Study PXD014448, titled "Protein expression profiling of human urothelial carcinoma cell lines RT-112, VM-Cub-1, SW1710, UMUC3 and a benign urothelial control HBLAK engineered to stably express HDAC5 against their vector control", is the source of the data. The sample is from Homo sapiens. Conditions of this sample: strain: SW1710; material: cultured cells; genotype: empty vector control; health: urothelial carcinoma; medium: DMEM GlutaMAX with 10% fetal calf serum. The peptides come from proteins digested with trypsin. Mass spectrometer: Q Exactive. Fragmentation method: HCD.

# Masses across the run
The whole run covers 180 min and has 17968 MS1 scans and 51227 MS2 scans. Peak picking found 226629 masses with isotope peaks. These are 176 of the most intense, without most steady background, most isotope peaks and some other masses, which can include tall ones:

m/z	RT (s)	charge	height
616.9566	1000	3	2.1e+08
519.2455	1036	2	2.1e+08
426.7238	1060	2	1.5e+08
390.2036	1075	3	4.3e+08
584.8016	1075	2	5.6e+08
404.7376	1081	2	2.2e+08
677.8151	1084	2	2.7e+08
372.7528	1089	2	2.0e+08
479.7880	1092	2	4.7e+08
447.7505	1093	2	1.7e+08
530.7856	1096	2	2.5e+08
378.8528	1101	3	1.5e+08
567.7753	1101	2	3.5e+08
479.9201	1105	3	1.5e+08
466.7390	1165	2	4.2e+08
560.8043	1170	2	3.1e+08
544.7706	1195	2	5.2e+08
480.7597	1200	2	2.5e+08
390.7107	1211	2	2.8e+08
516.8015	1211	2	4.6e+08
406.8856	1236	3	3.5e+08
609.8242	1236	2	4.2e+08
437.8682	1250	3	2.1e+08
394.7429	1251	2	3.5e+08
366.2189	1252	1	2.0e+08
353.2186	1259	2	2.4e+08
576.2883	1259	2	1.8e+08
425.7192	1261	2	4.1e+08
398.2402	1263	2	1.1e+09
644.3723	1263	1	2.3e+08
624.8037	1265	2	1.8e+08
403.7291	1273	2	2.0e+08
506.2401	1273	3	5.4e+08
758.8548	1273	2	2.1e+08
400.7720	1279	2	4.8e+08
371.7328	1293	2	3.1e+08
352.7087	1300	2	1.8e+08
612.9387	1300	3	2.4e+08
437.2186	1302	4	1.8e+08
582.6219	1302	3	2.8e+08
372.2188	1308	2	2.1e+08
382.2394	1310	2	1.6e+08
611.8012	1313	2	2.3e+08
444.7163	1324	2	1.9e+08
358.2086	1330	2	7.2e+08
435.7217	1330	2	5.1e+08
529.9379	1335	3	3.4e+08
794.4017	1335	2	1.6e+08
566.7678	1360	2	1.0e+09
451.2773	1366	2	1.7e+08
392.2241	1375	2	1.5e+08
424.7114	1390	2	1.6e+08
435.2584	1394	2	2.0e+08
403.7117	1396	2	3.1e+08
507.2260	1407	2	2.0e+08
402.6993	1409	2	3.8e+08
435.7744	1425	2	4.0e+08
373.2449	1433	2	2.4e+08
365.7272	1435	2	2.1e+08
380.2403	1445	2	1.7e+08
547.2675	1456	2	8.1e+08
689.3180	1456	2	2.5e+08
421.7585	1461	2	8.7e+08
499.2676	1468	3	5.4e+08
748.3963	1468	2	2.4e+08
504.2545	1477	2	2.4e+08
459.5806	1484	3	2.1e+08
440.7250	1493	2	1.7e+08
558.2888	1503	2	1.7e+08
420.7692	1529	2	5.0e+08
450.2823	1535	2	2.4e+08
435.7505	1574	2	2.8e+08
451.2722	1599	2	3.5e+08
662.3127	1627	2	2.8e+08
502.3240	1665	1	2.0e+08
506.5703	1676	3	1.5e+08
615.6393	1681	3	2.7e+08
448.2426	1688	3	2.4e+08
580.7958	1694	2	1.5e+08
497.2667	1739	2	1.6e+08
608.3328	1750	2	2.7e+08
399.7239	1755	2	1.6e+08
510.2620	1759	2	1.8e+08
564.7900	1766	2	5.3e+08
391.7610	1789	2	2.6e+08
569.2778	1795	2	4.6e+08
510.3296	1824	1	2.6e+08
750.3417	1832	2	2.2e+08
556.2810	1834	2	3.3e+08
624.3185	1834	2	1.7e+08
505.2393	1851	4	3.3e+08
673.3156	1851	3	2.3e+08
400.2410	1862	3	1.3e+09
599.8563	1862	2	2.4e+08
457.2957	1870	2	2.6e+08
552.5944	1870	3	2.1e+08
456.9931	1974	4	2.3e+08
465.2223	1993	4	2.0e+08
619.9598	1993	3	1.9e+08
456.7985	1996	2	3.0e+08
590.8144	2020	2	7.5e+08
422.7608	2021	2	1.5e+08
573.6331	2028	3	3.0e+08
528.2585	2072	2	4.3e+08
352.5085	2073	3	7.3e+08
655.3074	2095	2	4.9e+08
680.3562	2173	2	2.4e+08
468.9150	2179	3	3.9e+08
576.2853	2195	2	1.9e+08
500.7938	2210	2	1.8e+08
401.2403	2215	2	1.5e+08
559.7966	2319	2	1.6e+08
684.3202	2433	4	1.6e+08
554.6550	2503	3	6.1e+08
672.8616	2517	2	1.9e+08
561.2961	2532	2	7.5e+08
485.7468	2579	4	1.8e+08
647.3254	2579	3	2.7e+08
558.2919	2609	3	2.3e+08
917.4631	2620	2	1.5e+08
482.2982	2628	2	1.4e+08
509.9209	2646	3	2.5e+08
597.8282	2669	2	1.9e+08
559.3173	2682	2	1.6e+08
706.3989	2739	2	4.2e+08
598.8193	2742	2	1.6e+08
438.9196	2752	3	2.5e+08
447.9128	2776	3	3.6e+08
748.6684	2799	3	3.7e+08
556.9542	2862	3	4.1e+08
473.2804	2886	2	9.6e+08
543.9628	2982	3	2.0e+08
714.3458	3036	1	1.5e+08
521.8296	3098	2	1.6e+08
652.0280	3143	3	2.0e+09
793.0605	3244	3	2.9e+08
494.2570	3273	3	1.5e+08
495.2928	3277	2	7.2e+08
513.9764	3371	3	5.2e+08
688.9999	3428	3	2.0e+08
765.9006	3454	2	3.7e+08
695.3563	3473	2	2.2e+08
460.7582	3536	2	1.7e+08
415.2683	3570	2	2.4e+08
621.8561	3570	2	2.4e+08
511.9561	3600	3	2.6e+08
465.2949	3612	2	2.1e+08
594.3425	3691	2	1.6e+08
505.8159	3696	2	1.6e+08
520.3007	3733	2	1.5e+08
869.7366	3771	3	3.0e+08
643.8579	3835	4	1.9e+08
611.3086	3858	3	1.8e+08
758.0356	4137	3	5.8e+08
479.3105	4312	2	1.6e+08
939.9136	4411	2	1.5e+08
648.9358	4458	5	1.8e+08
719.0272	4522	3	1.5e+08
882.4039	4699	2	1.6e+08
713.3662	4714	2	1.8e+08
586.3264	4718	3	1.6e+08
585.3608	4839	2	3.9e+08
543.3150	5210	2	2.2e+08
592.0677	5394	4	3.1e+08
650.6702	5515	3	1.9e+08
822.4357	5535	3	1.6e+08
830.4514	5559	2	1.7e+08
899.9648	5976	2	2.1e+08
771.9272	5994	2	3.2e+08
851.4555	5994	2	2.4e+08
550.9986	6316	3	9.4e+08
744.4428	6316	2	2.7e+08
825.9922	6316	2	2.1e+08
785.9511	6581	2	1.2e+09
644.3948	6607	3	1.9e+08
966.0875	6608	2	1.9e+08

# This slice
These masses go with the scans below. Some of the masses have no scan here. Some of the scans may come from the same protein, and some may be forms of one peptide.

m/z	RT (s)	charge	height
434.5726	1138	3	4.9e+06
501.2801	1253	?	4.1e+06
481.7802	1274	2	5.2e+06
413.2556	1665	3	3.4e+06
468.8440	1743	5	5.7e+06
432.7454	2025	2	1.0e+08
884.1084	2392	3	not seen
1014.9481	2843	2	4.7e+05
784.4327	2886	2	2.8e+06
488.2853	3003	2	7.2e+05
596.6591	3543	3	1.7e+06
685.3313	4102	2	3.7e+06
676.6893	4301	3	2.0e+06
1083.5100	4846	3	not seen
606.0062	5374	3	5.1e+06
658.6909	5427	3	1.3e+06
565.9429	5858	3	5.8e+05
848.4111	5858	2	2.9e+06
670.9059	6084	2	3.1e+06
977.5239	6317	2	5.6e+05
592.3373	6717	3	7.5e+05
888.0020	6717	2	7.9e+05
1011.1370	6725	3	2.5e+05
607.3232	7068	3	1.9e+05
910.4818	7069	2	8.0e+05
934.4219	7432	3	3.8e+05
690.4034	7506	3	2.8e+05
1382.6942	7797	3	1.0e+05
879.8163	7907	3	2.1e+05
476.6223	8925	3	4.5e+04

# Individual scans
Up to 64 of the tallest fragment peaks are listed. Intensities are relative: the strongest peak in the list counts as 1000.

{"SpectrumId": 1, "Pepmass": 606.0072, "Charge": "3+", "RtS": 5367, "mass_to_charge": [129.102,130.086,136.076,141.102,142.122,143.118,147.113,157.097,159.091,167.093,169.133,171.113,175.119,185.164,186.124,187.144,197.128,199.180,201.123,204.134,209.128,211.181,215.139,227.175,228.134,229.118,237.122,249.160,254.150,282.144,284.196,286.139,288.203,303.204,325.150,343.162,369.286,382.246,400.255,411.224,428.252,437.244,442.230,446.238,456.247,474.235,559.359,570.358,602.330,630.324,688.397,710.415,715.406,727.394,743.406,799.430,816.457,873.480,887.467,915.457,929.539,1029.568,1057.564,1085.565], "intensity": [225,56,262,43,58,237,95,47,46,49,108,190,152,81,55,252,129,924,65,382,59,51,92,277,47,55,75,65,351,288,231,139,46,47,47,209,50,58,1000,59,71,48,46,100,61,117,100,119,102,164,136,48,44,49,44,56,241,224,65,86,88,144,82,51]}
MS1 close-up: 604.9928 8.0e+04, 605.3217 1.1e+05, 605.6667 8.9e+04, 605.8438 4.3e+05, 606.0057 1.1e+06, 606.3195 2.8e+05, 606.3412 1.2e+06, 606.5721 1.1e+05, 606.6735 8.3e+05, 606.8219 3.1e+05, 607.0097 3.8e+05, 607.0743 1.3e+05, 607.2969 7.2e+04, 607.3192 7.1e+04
Call: GIFVHRYRDAIAEIR
Assignment confidence: 98%
Next best: none in contention
Peaks accounted for: y1 = 175.119, y2 = 288.203, y3^2 = 209.128, b2 = 171.113, b6 = 710.415, b7 = 873.480, b7^2 = 437.244, b8 = 1029.568, a2 = 143.118, imm(Y) = 136.076

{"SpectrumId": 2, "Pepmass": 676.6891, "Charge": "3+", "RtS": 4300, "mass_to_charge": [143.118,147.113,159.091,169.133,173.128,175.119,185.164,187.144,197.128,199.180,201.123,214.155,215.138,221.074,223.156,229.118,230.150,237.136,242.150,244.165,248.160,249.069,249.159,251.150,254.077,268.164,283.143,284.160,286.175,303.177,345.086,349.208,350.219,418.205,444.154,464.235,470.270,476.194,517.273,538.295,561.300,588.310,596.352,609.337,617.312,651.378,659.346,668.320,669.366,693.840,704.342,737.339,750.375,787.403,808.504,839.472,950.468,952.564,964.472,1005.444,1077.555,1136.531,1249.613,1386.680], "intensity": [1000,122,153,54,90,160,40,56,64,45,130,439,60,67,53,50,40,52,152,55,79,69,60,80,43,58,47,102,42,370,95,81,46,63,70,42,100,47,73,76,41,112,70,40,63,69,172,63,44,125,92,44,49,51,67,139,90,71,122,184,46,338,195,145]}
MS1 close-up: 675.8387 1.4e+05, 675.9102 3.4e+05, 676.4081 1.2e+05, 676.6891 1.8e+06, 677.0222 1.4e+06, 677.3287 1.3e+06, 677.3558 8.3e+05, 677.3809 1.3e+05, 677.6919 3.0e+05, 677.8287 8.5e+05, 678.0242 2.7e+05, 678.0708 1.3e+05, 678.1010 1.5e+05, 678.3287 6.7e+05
Call: [Carbamidomethyl]-LASTLVHLGEYQAAVDGAR
Assignment confidence: 70%
Next best: none in contention
Peaks accounted for: y1 = 175.119, y3 = 303.177, y4 = 418.205, y5 = 517.273, y6 = 588.310, y7 = 659.346, y8 = 787.403, y9 = 950.468, y11 = 1136.531, y12 = 1249.613, y13 = 1386.680, y13^2 = 693.840, b2 = 242.150, a1 = 143.118, a2 = 214.155, internal TL-CO = 187.144, internal TL-H2O = 197.128, internal TL = 215.138, internal HL-CO = 223.156, internal VH = 237.136, internal HL = 251.150, internal LVH = 350.219

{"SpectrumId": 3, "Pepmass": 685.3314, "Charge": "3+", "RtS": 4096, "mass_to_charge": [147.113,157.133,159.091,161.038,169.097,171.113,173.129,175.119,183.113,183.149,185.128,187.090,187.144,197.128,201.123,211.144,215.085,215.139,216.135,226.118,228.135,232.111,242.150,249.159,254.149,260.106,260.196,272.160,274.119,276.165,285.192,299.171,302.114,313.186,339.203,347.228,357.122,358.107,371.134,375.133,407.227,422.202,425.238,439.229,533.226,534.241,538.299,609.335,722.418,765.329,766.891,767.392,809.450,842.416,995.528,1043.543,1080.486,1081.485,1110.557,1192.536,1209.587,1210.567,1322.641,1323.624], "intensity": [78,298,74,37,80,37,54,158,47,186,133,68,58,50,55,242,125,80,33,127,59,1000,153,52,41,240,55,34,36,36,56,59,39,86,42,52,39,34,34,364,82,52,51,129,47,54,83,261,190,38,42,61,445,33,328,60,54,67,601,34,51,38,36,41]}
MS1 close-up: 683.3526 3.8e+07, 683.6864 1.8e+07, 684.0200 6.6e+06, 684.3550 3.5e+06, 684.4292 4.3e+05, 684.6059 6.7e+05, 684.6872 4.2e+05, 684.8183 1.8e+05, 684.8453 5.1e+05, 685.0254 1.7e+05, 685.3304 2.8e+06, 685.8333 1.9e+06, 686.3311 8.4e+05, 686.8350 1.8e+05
Call: unassigned
Seems to contain ions of: C[Carbamidomethyl]VDWSIAVYTR, charge 2, m/z 685.33; its peaks: y1 = 175.119, b2 = 260.106, y2 = 276.165, b3 = 375.133, y3 = 439.229, y4 = 538.299, y5 = 609.335, y6 = 722.418, y7 = 809.450, y8 = 995.528, y9 = 1110.557

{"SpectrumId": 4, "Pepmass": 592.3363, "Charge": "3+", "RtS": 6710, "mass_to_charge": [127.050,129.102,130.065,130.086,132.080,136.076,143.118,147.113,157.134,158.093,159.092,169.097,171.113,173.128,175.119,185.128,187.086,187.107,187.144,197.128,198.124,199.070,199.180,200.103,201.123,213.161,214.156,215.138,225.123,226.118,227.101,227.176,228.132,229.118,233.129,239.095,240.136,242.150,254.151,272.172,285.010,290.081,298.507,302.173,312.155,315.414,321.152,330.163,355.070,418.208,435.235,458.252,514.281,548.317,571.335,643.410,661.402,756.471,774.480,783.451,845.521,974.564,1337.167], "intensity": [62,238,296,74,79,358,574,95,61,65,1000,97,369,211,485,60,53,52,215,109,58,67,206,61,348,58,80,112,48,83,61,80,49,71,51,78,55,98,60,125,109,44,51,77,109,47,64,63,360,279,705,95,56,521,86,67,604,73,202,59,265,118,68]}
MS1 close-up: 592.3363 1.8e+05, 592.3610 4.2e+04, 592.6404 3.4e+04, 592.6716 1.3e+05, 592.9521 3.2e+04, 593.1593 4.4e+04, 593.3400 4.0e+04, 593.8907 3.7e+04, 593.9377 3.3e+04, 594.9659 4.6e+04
Call: AVESITSLEAIIIPYR
Assignment confidence: 99%
Next best: none in contention
Peaks accounted for: y1 = 175.119, y3 = 435.235, y4 = 548.317, y5 = 661.402, y6 = 774.480, y7 = 845.521, y8 = 974.564, b2 = 171.113, y1-NH3 = 158.093, y2-NH3 = 321.152, y3-NH3 = 418.208, a2 = 143.118, internal AI-CO = 157.134, internal SI-CO = 173.128, internal AI = 185.128, internal IT-CO = 187.144, internal IT-H2O = 197.128, internal II-CO = 199.180, internal SI = 201.123, internal IT = 215.138, internal II = 227.176, internal VE = 229.118, internal SIT = 302.173, internal ESI-H2O = 312.155, internal ESI = 330.163, imm(Y) = 136.076

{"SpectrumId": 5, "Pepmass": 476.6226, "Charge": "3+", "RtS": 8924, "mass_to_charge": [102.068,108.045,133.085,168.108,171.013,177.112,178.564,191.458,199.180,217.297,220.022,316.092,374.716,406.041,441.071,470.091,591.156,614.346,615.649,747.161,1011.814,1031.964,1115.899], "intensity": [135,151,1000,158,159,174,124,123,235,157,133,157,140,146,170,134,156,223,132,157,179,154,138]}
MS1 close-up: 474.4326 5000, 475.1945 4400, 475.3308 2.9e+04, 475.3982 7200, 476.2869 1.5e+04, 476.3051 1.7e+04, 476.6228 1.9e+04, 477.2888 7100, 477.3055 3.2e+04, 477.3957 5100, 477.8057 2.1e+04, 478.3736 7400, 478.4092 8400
Call: TRAREVIEALLR as its M+1 isotope
Assignment confidence: 45%
Next best: none in contention
Peaks accounted for: b5 = 614.346

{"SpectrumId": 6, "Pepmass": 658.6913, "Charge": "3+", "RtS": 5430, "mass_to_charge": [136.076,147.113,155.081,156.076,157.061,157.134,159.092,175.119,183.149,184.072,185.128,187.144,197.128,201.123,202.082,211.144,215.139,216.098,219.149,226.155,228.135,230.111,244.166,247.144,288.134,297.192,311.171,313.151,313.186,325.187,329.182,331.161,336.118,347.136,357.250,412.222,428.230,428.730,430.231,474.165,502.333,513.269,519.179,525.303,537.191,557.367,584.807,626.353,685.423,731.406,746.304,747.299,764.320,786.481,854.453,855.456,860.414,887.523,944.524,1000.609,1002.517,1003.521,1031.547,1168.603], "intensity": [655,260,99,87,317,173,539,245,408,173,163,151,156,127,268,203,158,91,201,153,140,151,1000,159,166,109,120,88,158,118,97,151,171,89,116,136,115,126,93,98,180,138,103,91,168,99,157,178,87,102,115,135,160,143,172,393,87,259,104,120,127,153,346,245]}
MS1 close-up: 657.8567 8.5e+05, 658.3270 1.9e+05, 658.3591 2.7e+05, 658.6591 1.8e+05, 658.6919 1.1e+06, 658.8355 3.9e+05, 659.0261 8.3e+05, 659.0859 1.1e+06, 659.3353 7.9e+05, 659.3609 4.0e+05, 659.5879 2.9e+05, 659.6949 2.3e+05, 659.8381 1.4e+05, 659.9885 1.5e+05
Call: [Carbamidomethyl]-GSYGDLGGPIITTQVTIPK
Assignment confidence: 70%
Next best: none in contention
Peaks accounted for: y1 = 147.113, y2 = 244.166, y3 = 357.250, y5 = 557.367, y6 = 685.423, y8 = 887.523, y9 = 1000.609, b2 = 202.082, b5 = 537.191, b8 = 764.320, y2-H2O = 226.155, b2-H2O = 184.072, b3-H2O = 347.136, b5-H2O = 519.179, b8-H2O = 746.304, internal LGG = 228.135, internal TQV-H2O = 311.171, internal TTQ-H2O = 313.151, internal LGGP = 325.187, internal TQV = 329.182, internal TTQ = 331.161, internal YGD = 336.118, internal TTQV = 430.231, imm(Y) = 136.076

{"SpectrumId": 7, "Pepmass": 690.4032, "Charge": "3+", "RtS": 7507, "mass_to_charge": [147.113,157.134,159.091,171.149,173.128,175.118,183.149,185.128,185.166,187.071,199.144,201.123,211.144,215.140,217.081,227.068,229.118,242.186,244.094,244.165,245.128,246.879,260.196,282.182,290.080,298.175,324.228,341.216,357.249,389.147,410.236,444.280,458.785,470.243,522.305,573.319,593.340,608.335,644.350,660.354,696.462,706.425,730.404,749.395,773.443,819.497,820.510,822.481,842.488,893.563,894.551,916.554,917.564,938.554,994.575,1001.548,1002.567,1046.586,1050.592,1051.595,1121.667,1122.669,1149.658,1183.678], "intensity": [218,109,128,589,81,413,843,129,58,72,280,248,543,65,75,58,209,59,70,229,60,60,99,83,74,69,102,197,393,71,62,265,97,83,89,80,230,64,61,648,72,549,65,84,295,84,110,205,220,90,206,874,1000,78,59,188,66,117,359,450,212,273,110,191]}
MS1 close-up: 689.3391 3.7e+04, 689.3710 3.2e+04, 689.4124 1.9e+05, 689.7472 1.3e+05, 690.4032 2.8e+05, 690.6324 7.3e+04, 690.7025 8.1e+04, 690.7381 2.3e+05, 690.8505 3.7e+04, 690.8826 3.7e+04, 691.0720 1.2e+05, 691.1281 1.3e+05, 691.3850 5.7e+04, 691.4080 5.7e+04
Call: VVEC[Carbamidomethyl]IKIILDLISESPIK
Assignment confidence: 99%
Next best: none in contention
Peaks accounted for: y1 = 147.113, y2 = 260.196, y3 = 357.249, y4 = 444.280, y5 = 573.319, y6 = 660.354, y7 = 773.443, y9 = 1001.548, b2 = 199.144, b10 = 1183.678, y2-H2O = 242.186, a2 = 171.149, internal SPI = 298.175, internal VEC[Carbamidomethyl] = 389.147
Another precursor seems to contribute: IDLRPVLGEGVPILASFLR, charge 3, m/z 689.08; its peaks: y1 = 175.118, b2 = 229.118, y4 = 522.305, y5 = 593.340, y6 = 706.425, y8 = 916.554, b10 = 1050.592, b11 = 1149.658

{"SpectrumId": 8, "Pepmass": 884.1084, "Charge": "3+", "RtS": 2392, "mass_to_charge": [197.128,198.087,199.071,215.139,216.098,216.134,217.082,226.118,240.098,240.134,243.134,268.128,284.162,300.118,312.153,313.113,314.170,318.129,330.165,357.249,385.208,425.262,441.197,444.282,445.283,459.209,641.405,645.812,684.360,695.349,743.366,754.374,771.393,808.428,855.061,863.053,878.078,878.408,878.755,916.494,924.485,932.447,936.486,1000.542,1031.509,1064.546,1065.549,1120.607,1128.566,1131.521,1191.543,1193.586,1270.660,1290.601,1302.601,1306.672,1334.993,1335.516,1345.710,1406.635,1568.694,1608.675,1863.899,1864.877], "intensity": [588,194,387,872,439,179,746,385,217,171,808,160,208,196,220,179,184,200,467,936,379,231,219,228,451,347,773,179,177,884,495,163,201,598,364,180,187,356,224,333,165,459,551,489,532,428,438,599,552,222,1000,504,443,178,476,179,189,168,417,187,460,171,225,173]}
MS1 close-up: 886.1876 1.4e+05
Call: IESELSKPVVYDVC[Carbamidomethyl]DDQEIQKR
Assignment confidence: 90%
Next best: none in contention
Peaks accounted for: y7 = 916.494, y8 = 1031.509, y9 = 1191.543, y10 = 1290.601, y10^2 = 645.812, y12 = 1568.694, y15 = 1863.899, y15^2 = 932.447, b2 = 243.134, b3 = 330.165, b4 = 459.209, b3-H2O = 312.153, b4-H2O = 441.197, b7-H2O^2 = 385.208, a2 = 215.139

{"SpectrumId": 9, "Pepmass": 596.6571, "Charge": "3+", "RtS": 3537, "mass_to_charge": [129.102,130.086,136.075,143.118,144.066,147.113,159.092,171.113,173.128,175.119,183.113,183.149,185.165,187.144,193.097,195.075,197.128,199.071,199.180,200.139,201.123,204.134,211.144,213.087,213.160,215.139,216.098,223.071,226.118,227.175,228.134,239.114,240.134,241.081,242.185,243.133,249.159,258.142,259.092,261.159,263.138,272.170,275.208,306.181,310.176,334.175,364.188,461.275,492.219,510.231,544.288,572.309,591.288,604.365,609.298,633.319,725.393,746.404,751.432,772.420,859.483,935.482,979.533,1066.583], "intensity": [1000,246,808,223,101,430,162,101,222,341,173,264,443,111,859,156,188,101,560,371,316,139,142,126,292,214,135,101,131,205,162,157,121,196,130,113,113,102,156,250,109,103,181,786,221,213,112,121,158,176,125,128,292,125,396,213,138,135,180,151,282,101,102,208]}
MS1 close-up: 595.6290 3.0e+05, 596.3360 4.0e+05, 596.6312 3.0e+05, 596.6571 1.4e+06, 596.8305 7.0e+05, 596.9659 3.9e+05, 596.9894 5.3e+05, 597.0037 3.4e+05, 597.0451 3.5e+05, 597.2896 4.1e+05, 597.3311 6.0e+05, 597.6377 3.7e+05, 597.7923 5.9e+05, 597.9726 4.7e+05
Call: HTSPSVISDLFTDIKK
Assignment confidence: 99%
Next best: none in contention
Peaks accounted for: y1 = 147.113, y2 = 275.208, y5 = 604.365, y6 = 751.432, y9 = 1066.583, b2 = 239.114, b5 = 510.231, b6 = 609.298, y1-H2O = 129.102, y1-NH3 = 130.086, b5-H2O = 492.219, b6-H2O = 591.288

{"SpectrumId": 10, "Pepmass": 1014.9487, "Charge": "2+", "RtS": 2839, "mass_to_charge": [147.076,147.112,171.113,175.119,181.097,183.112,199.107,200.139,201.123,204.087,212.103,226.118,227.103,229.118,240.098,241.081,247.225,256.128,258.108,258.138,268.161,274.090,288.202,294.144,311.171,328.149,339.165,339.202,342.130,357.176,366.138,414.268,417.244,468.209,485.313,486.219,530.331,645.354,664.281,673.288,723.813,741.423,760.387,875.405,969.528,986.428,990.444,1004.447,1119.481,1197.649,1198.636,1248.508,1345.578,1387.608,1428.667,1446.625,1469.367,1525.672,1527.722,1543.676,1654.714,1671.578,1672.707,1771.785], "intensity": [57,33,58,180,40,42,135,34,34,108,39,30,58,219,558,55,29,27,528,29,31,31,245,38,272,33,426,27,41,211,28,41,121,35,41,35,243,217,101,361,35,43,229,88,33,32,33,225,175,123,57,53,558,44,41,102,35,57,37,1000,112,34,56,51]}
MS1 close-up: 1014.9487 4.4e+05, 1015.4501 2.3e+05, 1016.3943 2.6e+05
Call: EQVEPTPEDEDDDIELR
Assignment confidence: 99%
Next best: none in contention
Peaks accounted for: y1 = 175.119, y2 = 288.202, y3 = 417.244, y4 = 530.331, y5 = 645.354, y6 = 760.387, y7 = 875.405, y8 = 1004.447, y9 = 1119.481, y10 = 1248.508, y11 = 1345.578, y11^2 = 673.288, y12 = 1446.625, y12^2 = 723.813, y13 = 1543.676, y14 = 1672.707, y15 = 1771.785, b2 = 258.108, b3 = 357.176, b4 = 486.219, y8-H2O = 986.428, y11-H2O^2 = 664.281, y13-H2O = 1525.672, y14-H2O = 1654.714, b2-H2O = 240.098, b2-NH3 = 241.081, b3-H2O = 339.165, b4-H2O = 468.209, internal PT-CO = 171.113, internal PT-H2O = 181.097, internal PT = 199.107, internal VE-CO = 201.123, internal EP = 227.103, internal VE = 229.118, internal EPT = 328.149, internal PED = 342.130

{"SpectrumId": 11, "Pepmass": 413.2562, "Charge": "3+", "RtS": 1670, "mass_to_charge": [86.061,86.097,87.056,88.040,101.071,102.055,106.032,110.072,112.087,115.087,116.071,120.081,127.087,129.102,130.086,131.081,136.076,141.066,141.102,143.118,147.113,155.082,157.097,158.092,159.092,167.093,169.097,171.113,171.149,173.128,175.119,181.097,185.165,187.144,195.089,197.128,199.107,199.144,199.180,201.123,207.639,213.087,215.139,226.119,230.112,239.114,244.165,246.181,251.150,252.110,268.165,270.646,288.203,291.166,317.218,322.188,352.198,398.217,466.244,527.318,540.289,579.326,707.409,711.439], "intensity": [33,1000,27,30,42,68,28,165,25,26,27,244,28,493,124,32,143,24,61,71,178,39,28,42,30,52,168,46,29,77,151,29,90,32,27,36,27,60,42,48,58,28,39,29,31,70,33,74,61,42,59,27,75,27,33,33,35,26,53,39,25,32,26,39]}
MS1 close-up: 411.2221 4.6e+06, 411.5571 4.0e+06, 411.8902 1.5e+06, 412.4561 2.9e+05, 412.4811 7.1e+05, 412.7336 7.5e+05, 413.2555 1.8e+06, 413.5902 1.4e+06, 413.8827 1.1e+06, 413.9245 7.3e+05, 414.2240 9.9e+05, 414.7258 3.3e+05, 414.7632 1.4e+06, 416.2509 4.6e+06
Call: IGLKDPTVPAVK
Assignment confidence: 99%
Next best: none in contention
Peaks accounted for: y1 = 147.113, y2 = 246.181, y3 = 317.218, y4^2 = 207.639, y7 = 711.439, b2 = 171.113, b5 = 527.318, y1-H2O = 129.102, y1-NH3 = 130.086, b7-H2O = 707.409, a2 = 143.118, internal VPA = 268.165, imm(L/I) = 86.097, imm(D) = 88.040

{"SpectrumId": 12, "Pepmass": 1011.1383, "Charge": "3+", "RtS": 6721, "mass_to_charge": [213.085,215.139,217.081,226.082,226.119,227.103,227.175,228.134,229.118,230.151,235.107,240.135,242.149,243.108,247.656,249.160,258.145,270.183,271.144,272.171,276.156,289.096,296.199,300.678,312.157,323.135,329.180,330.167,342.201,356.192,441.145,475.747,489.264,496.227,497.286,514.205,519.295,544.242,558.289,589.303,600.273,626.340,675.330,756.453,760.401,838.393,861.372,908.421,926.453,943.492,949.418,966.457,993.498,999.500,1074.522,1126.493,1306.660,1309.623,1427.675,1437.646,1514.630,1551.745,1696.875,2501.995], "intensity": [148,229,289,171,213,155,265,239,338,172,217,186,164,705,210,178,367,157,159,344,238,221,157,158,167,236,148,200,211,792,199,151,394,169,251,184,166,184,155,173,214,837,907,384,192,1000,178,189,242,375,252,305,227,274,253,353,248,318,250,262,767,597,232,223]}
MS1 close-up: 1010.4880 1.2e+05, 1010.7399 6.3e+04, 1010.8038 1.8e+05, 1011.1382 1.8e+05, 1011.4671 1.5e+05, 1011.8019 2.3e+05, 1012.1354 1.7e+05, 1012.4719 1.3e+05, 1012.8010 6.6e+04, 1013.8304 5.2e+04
Call: TKEAATTEELSELLDC[Carbamidomethyl]LC[Carbamidomethyl]QYGENVEK as its M+1 isotope
Assignment confidence: 90%
Next best: none in contention
Peaks accounted for: y2 = 276.156, y4 = 489.264, y6 = 675.330, y7 = 838.393, y8 = 966.457, y9 = 1126.493, y12 = 1514.630, b2 = 230.151, b10 = 1074.522, y2-H2O = 258.145, y8-NH3 = 949.418, internal ELS-H2O = 312.157, internal KEA = 329.180, internal ELS = 330.167, internal LLD = 342.201

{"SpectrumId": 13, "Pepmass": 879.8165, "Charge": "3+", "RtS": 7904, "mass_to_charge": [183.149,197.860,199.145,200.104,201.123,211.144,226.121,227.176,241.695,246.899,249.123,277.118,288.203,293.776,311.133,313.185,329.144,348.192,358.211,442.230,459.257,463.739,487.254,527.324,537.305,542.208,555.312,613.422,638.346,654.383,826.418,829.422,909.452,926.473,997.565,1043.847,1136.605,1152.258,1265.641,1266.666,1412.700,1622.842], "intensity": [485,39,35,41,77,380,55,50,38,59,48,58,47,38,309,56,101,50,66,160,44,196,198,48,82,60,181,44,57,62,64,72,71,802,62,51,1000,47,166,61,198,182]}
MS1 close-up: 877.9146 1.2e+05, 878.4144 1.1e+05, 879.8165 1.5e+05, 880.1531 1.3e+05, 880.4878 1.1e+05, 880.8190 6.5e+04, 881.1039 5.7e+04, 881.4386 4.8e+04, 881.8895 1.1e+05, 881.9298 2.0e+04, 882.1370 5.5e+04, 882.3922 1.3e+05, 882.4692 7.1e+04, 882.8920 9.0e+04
Call: EAQLLVFTIPIFEPLPSQYYIR
Assignment confidence: 99%
Next best: none in contention
Peaks accounted for: y2 = 288.203, y6 = 829.422, y7 = 926.473, y7^2 = 463.739, y9 = 1136.605, y10 = 1265.641, y11 = 1412.700, y13 = 1622.842, b3 = 329.144, b4 = 442.230, b5 = 555.312, b6 = 654.383, y7-NH3 = 909.452, b3-H2O = 311.133, b5-H2O = 537.305, b9-H2O = 997.565, internal IP-CO = 183.149, internal AQ = 200.104, internal IP = 211.144, internal LL = 227.176, internal FT = 249.123, internal FE = 277.118, internal AQL = 313.185, internal VFT = 348.192, internal PIF = 358.211, internal FTIP = 459.257, internal PIFE = 487.254

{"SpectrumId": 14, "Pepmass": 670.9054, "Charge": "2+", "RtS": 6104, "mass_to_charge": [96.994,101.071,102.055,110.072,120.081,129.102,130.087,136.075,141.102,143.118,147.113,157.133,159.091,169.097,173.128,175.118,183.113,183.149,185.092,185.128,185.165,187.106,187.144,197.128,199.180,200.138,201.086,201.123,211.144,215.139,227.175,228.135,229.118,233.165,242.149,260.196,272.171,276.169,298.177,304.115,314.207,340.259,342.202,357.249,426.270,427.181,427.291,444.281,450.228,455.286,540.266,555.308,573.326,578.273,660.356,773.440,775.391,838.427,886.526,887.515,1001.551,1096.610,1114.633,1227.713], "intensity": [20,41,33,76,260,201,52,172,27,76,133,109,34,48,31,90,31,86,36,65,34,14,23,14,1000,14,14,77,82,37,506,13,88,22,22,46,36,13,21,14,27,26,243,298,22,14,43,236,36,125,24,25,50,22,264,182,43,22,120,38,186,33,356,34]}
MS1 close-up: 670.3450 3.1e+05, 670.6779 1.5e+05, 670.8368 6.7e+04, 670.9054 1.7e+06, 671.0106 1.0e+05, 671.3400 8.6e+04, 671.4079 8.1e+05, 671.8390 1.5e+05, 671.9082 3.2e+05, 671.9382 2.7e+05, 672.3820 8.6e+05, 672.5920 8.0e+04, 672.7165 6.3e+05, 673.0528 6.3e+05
Relative to scan 7, this peptide measures about 728.39 Da lighter. The peaks in common include that scan's y1, y2, y3, y4, y5, y6, y7 and y9. Shifted by that mass: that scan's b10 to 455.286 (b4 here).
Call: IILDLISESPIK
Assignment confidence: 99%
Next best: none in contention
Peaks accounted for: y1 = 147.113, y2 = 260.196, y3 = 357.249, y4 = 444.281, y5 = 573.326, y6 = 660.356, y7 = 773.440, y8 = 886.526, y9 = 1001.551, y10 = 1114.633, y11 = 1227.713, b2 = 227.175, b3 = 340.259, b4 = 455.286, y1-H2O = 129.102, y1-NH3 = 130.087, y4-H2O = 426.270, y5-H2O = 555.308, a2 = 199.180, a4 = 427.291, internal IS-CO = 173.128, internal IS-H2O = 183.113, internal PI-CO = 183.149, internal SP = 185.092, internal IS = 201.123, internal PI = 211.144, internal LD = 229.118, internal SPI = 298.177, internal SES = 304.115, internal LIS = 314.207, internal ILD = 342.202, imm(E) = 102.055

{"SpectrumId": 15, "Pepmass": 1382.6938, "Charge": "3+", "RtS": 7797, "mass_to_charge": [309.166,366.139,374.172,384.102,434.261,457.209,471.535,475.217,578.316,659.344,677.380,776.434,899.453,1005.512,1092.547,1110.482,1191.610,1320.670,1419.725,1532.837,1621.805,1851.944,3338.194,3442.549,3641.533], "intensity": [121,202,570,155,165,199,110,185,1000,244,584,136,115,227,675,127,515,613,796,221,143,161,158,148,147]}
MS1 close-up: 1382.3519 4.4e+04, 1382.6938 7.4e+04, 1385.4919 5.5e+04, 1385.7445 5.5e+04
Call: EVPFETLAQWNLEHATLNEAGNFLVEVSNDVVGSSISK as its M+2 isotope
Assignment confidence: 45%
Next best: EVPFETLAQWNLEHATLNEAGN[Deamidated]FLVEVSNDVVGSSISK as its M+1 isotope (prob. 10%)
The 1 Da shift has two readings: isotope or deamidation.
Peaks accounted for, taking the likeliest candidate: y4 = 434.261, y6 = 578.316, y7 = 677.380, y10 = 1005.512, y11 = 1092.547, y12 = 1191.610, y13 = 1320.670, y14 = 1419.725, y15 = 1532.837, internal PFE = 374.172, internal PFET = 475.217

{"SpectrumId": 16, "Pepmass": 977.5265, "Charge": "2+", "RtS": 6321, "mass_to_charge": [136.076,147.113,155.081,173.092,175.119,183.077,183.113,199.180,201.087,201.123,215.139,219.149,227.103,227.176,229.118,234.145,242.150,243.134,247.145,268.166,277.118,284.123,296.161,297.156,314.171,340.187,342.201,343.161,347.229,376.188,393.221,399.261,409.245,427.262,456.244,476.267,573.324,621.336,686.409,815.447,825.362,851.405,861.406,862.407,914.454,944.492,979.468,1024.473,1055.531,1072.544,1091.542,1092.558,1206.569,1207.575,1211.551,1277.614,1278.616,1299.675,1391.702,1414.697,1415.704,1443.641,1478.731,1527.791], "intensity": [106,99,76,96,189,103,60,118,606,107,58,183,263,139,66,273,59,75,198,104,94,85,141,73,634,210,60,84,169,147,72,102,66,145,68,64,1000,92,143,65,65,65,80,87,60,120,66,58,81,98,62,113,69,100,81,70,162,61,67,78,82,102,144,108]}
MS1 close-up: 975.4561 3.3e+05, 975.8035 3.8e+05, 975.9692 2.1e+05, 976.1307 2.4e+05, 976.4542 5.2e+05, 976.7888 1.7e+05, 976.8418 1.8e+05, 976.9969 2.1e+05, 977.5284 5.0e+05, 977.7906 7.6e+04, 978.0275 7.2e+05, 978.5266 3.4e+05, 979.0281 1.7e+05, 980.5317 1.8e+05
Call: EAIILDNLQEELPEISK
Assignment confidence: 99%
Next best: none in contention
Peaks accounted for: y1 = 147.113, y2 = 234.145, y3 = 347.229, y4 = 476.267, y5 = 573.324, y6 = 686.409, y7 = 815.447, y8 = 944.492, y9 = 1072.544, y11 = 1299.675, y12 = 1414.697, y13 = 1527.791, b2 = 201.087, b3 = 314.171, y9-NH3 = 1055.531, b2-H2O = 183.077, b3-H2O = 296.161, b4-H2O = 409.245, a2 = 173.092, internal IS-H2O = 183.113, internal II-CO = 199.180, internal IS = 201.123, internal EL-CO = 215.139, internal PE = 227.103, internal II = 227.176, internal LD = 229.118, internal LQ = 242.150, internal EL = 243.134, internal ELP = 340.187, internal ILD = 342.201, internal LDN = 343.161, internal ILDN = 456.244, y12 M+1 = 1415.704
Another precursor seems to contribute: VFEVSLADLQNDEVAFR, charge 2, m/z 976.49; its peaks: y1 = 175.119, b2 = 247.145, b3 = 376.188, y3 = 393.221, y5 = 621.336, y9 = 1091.542, y10 = 1206.569, y11 = 1277.614

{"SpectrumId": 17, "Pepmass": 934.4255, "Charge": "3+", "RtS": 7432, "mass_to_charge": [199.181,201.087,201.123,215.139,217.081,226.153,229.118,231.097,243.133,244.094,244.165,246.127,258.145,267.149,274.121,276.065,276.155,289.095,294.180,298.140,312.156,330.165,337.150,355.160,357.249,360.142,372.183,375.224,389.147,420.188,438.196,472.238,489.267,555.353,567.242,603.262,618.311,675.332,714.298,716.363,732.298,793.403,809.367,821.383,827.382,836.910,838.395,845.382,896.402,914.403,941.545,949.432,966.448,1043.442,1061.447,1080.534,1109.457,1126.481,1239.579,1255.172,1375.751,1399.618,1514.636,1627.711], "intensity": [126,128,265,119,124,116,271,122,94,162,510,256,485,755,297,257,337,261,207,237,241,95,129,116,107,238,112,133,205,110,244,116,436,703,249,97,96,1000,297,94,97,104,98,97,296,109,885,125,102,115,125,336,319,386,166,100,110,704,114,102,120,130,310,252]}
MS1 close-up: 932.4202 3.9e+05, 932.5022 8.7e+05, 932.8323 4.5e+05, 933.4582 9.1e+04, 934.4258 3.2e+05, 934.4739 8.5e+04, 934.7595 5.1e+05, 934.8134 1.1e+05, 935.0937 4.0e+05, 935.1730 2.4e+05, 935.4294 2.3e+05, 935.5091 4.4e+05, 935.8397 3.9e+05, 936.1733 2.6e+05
Call: EAATTEELSELLDC[Carbamidomethyl]LC[Carbamidomethyl]QYGENVEK
Assignment confidence: 99%
Next best: none in contention
Peaks accounted for: y2 = 276.155, y3 = 375.224, y4 = 489.267, y5 = 618.311, y6 = 675.332, y7 = 838.395, y8 = 966.448, y9 = 1126.481, y10 = 1239.579, y11 = 1399.618, y12 = 1514.636, y13 = 1627.711, b2 = 201.087, b6 = 603.262, b7 = 732.298, b8 = 845.382, b10 = 1061.447, y2-H2O = 258.145, y4-NH3 = 472.238, y8-NH3 = 949.432, y9-NH3 = 1109.457, b4-H2O = 355.160, b7-H2O = 714.298, b8-H2O = 827.382, b9-H2O = 914.403, b10-H2O = 1043.442, internal LS = 201.123, internal EL-CO = 215.139, internal SE = 217.081, internal LD = 229.118, internal TE = 231.097, internal EL = 243.133, internal EN = 244.094, internal C[Carbamidomethyl]L-CO = 246.127, internal C[Carbamidomethyl]L = 274.121, internal DC[Carbamidomethyl] = 276.065, internal C[Carbamidomethyl]Q = 289.095, internal ELS-H2O = 312.156, internal ELS = 330.165, internal TEE = 360.142, internal LDC[Carbamidomethyl] = 389.147

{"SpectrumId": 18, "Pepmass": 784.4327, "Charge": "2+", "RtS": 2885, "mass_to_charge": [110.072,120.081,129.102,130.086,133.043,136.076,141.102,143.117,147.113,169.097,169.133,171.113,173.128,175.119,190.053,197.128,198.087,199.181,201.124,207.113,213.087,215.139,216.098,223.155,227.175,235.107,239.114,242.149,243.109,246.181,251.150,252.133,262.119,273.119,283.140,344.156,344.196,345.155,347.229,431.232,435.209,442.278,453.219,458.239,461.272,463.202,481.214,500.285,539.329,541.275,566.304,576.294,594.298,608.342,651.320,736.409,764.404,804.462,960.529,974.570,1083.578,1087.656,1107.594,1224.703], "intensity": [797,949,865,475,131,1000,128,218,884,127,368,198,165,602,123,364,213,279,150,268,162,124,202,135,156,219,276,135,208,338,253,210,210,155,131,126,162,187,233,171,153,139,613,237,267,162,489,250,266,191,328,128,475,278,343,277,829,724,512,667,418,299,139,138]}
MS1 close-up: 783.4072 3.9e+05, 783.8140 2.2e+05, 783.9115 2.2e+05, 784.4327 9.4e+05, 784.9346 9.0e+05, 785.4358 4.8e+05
Call: GGQTHLGLPVFNTVK
Assignment confidence: 99%
Next best: none in contention
Peaks accounted for: y1 = 147.113, y2 = 246.181, y3 = 347.229, y4 = 461.272, y5 = 608.342, y7 = 804.462, y9 = 974.570, y10 = 1087.656, y11 = 1224.703, b3 = 243.109, b4 = 344.156, b5 = 481.214, b6 = 594.298, b7 = 651.320, b8 = 764.404, b9^2 = 431.232, b10 = 960.529, b11 = 1107.594, y1-H2O = 129.102, y1-NH3 = 130.086, b5-H2O = 463.202, b6-H2O = 576.294, a5 = 453.219, a6 = 566.304, a8 = 736.409, internal LG-CO = 143.117, internal PV-CO = 169.133, internal LG = 171.113, internal TV-CO = 173.128, internal PV = 197.128, internal NT-H2O = 198.087, internal TV = 201.124, internal NT = 216.098, internal HL-CO = 223.155, internal TH = 239.114, internal HL = 251.150, internal FN = 262.119, internal PVF = 344.196, internal PVFN = 458.239, imm(H) = 110.072, imm(F) = 120.081

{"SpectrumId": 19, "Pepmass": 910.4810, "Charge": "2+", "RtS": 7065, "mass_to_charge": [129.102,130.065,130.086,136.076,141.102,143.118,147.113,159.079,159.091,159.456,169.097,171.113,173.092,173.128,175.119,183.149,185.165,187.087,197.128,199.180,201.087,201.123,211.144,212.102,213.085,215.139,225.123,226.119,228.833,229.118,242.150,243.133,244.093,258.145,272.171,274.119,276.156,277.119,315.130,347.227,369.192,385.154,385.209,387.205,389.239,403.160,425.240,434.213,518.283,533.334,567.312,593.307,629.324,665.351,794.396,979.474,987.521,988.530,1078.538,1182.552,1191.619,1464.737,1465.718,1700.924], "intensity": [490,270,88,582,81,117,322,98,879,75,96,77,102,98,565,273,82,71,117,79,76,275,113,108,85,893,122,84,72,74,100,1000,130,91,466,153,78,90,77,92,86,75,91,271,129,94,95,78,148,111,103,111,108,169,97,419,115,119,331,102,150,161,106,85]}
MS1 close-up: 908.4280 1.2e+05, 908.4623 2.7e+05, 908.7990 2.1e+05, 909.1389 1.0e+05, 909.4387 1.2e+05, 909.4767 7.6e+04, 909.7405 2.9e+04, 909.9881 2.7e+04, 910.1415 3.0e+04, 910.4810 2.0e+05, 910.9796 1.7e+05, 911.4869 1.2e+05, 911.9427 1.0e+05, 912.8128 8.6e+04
Call: ELISWLVGQEFELEK
Assignment confidence: 99%
Next best: none in contention
Peaks accounted for: y1 = 147.113, y2 = 276.156, y3 = 389.239, y4 = 518.283, y5 = 665.351, y6 = 794.396, y8 = 979.474, y9 = 1078.538, y10 = 1191.619, y12 = 1464.737, b2 = 243.133, b5 = 629.324, y1-H2O = 129.102, y1-NH3 = 130.086, y2-H2O = 258.145, b2-H2O = 225.123, b4-H2O = 425.240, a2 = 215.139, internal IS-CO = 173.128, internal IS = 201.123, internal SW = 274.119, internal EF = 277.119, internal GQE = 315.130, internal ISW-H2O = 369.192, internal ISW = 387.205, imm(W) = 159.091

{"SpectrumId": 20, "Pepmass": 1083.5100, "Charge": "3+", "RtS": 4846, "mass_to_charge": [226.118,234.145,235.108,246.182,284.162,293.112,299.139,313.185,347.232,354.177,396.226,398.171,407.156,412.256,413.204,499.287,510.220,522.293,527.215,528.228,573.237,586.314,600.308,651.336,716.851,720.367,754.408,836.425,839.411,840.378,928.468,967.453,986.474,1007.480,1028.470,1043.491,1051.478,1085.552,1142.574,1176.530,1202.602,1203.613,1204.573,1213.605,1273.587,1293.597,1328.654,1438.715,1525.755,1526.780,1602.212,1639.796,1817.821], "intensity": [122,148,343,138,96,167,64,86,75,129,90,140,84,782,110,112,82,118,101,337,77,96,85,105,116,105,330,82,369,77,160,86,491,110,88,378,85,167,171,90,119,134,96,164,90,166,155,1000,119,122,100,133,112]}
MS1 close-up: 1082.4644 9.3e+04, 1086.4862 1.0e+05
Call: LAQTLSC[Carbamidomethyl]NYNQPSLDDVSVVDSSPASSPPAK as its M+1 isotope
Assignment confidence: 50%
Next best: LAQTLSC[Carbamidomethyl]NYN[Deamidated]QPSLDDVSVVDSSPASSPPAK (prob. 30%); LAQTLSC[Carbamidomethyl]NYNQ[Deamidated]PSLDDVSVVDSSPASSPPAK (prob. 5%)
The 1 Da shift has two readings: isotope or deamidation.
Peaks accounted for, taking the likeliest candidate: y4 = 412.256, y5 = 499.287, y6 = 586.314, y8 = 754.408, y10 = 928.468, y11 = 1043.491, y12 = 1142.574, y14 = 1328.654, b3 = 313.185, b9 = 1051.478, b11 = 1293.597, y16-NH3 = 1525.755, y17-H2O = 1639.796, b4-H2O = 396.226, internal PSLDD = 528.228

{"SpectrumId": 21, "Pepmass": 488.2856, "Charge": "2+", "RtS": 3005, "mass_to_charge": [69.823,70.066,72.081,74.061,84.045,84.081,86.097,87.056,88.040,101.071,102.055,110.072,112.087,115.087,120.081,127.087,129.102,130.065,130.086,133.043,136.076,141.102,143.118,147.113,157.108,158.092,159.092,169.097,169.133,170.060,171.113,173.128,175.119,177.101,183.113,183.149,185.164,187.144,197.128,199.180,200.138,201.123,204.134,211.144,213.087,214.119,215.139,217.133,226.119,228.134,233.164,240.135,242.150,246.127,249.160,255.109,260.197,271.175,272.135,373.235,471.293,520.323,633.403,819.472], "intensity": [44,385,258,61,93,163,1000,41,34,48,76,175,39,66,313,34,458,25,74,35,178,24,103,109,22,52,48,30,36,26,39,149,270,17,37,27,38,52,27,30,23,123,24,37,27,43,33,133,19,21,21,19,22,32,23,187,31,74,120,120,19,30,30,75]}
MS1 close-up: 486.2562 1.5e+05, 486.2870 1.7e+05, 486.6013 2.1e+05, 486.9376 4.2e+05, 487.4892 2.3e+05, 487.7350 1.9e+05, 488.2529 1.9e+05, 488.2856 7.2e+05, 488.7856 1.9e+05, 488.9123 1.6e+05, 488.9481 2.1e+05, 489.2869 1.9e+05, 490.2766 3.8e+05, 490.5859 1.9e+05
Call: [Carbamidomethyl]-VGEIVVFR
Assignment confidence: 65%
Next best: none in contention
Peaks accounted for: y1 = 175.119, y4 = 520.323, y5 = 633.403, y7 = 819.472, b2 = 214.119, y1-H2O = 157.108, y1-NH3 = 158.092, a1 = 129.102, imm(V) = 72.081, imm(E-H2O) = 84.045, imm(L/I) = 86.097, imm(E) = 102.055, imm(R-NH3) = 112.087, imm(F) = 120.081

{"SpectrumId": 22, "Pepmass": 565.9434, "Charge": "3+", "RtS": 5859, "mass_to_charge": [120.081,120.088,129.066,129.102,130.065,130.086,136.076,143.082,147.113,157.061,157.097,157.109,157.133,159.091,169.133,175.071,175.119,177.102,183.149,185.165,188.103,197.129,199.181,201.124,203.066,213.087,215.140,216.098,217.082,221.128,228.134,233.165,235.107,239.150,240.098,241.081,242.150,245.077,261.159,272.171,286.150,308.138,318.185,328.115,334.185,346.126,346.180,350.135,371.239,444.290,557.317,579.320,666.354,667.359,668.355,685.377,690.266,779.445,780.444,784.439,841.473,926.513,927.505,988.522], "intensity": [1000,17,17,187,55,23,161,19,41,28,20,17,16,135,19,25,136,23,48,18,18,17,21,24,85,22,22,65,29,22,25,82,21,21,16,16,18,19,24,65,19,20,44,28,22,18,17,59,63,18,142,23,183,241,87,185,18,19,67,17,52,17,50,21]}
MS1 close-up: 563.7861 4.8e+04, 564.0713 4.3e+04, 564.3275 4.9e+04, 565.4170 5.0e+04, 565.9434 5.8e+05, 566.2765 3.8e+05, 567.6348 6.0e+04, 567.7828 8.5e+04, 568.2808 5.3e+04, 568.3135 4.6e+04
Call: NTDETFFGVQWVRP
Assignment confidence: 99%
Next best: none in contention
Peaks accounted for: y2 = 272.171, y3 = 371.239, y4 = 557.317, y5 = 685.377, y6 = 784.439, y7 = 841.473, y8 = 988.522, b2 = 216.098, y5-NH3 = 668.355, b6-H2O = 690.266, a2 = 188.103, internal GV-CO = 129.102, internal GV = 157.097, internal TD = 217.082, internal VQ = 228.134, internal DE = 245.077, internal TDE-H2O = 328.115, internal TDE = 346.126, imm(F) = 120.081, imm(W) = 159.091

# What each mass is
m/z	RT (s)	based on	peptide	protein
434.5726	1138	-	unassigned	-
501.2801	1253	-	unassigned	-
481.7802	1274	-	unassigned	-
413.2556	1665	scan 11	IGLKDPTVPAVK	SYNE2
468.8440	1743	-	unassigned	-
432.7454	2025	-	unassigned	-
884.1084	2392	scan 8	IESELSKPVVYDVC[Carbamidomethyl]DDQEIQKR	SYNE2
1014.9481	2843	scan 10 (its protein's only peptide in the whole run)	EQVEPTPEDEDDDIELR	PEG10 (rests on one peptide)
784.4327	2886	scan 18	GGQTHLGLPVFNTVK	SUCLG1
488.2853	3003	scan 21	[Carbamidomethyl]-VGEIVVFR (uncertain)	SEC11A, if the peptide is right
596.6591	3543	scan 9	HTSPSVISDLFTDIKK	SYNE2
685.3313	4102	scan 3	unassigned	-
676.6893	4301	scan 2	[Carbamidomethyl]-LASTLVHLGEYQAAVDGAR (uncertain)	CLTC, if the peptide is right
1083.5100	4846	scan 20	LAQTLSC[Carbamidomethyl]NYNQPSLDDVSVVDSSPASSPPAK as its M+1 isotope (uncertain)	SYNE2
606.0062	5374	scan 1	GIFVHRYRDAIAEIR	STAG1
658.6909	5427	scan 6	[Carbamidomethyl]-GSYGDLGGPIITTQVTIPK (uncertain)	HNRNPK, if the peptide is right
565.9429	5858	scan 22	NTDETFFGVQWVRP	CD70
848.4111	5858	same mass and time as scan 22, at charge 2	NTDETFFGVQWVRP	CD70
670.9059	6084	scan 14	IILDLISESPIK	HNRNPK
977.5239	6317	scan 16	EAIILDNLQEELPEISK	SYNE2
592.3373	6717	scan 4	AVESITSLEAIIIPYR	SYNE2
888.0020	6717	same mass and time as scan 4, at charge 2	AVESITSLEAIIIPYR	SYNE2
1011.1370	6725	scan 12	TKEAATTEELSELLDC[Carbamidomethyl]LC[Carbamidomethyl]QYGENVEK as its M+1 isotope	SYNE2
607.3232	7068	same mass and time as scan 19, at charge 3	ELISWLVGQEFELEK	SYNE2
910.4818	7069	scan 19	ELISWLVGQEFELEK	SYNE2
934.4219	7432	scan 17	EAATTEELSELLDC[Carbamidomethyl]LC[Carbamidomethyl]QYGENVEK	SYNE2
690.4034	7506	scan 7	VVEC[Carbamidomethyl]IKIILDLISESPIK	HNRNPK
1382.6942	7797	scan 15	EVPFETLAQWNLEHATLNEAGNFLVEVSNDVVGSSISK as its M+2 isotope (only a guess)	SYNE2, if the peptide is right
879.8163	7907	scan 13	EAQLLVFTIPIFEPLPSQYYIR	ASCC3
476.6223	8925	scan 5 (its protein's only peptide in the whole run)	TRAREVIEALLR as its M+1 isotope (only a guess)	RASSF1 (or a close relative), if the peptide is right (rests on one peptide)

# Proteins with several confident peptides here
- Scans 4, 8, 9, 11, 12, 16, 17, 19 and 20: 9 peptides of Nesprin-2 (SYNE2, Q8WXH0). These scans cover residues 48-63, 140-170, 1453-1464, 1912-1926, 3268-3283, 3481-3523 and 6041-6062 of its 6885 residues. Scan 15 may belong here too.
- Scans 7 and 14: 2 peptides of Heterogeneous nuclear ribonucleoprotein K (HNRNPK, P61978). These scans cover residues 202-219 of its 463 residues. Scan 6 may belong here too.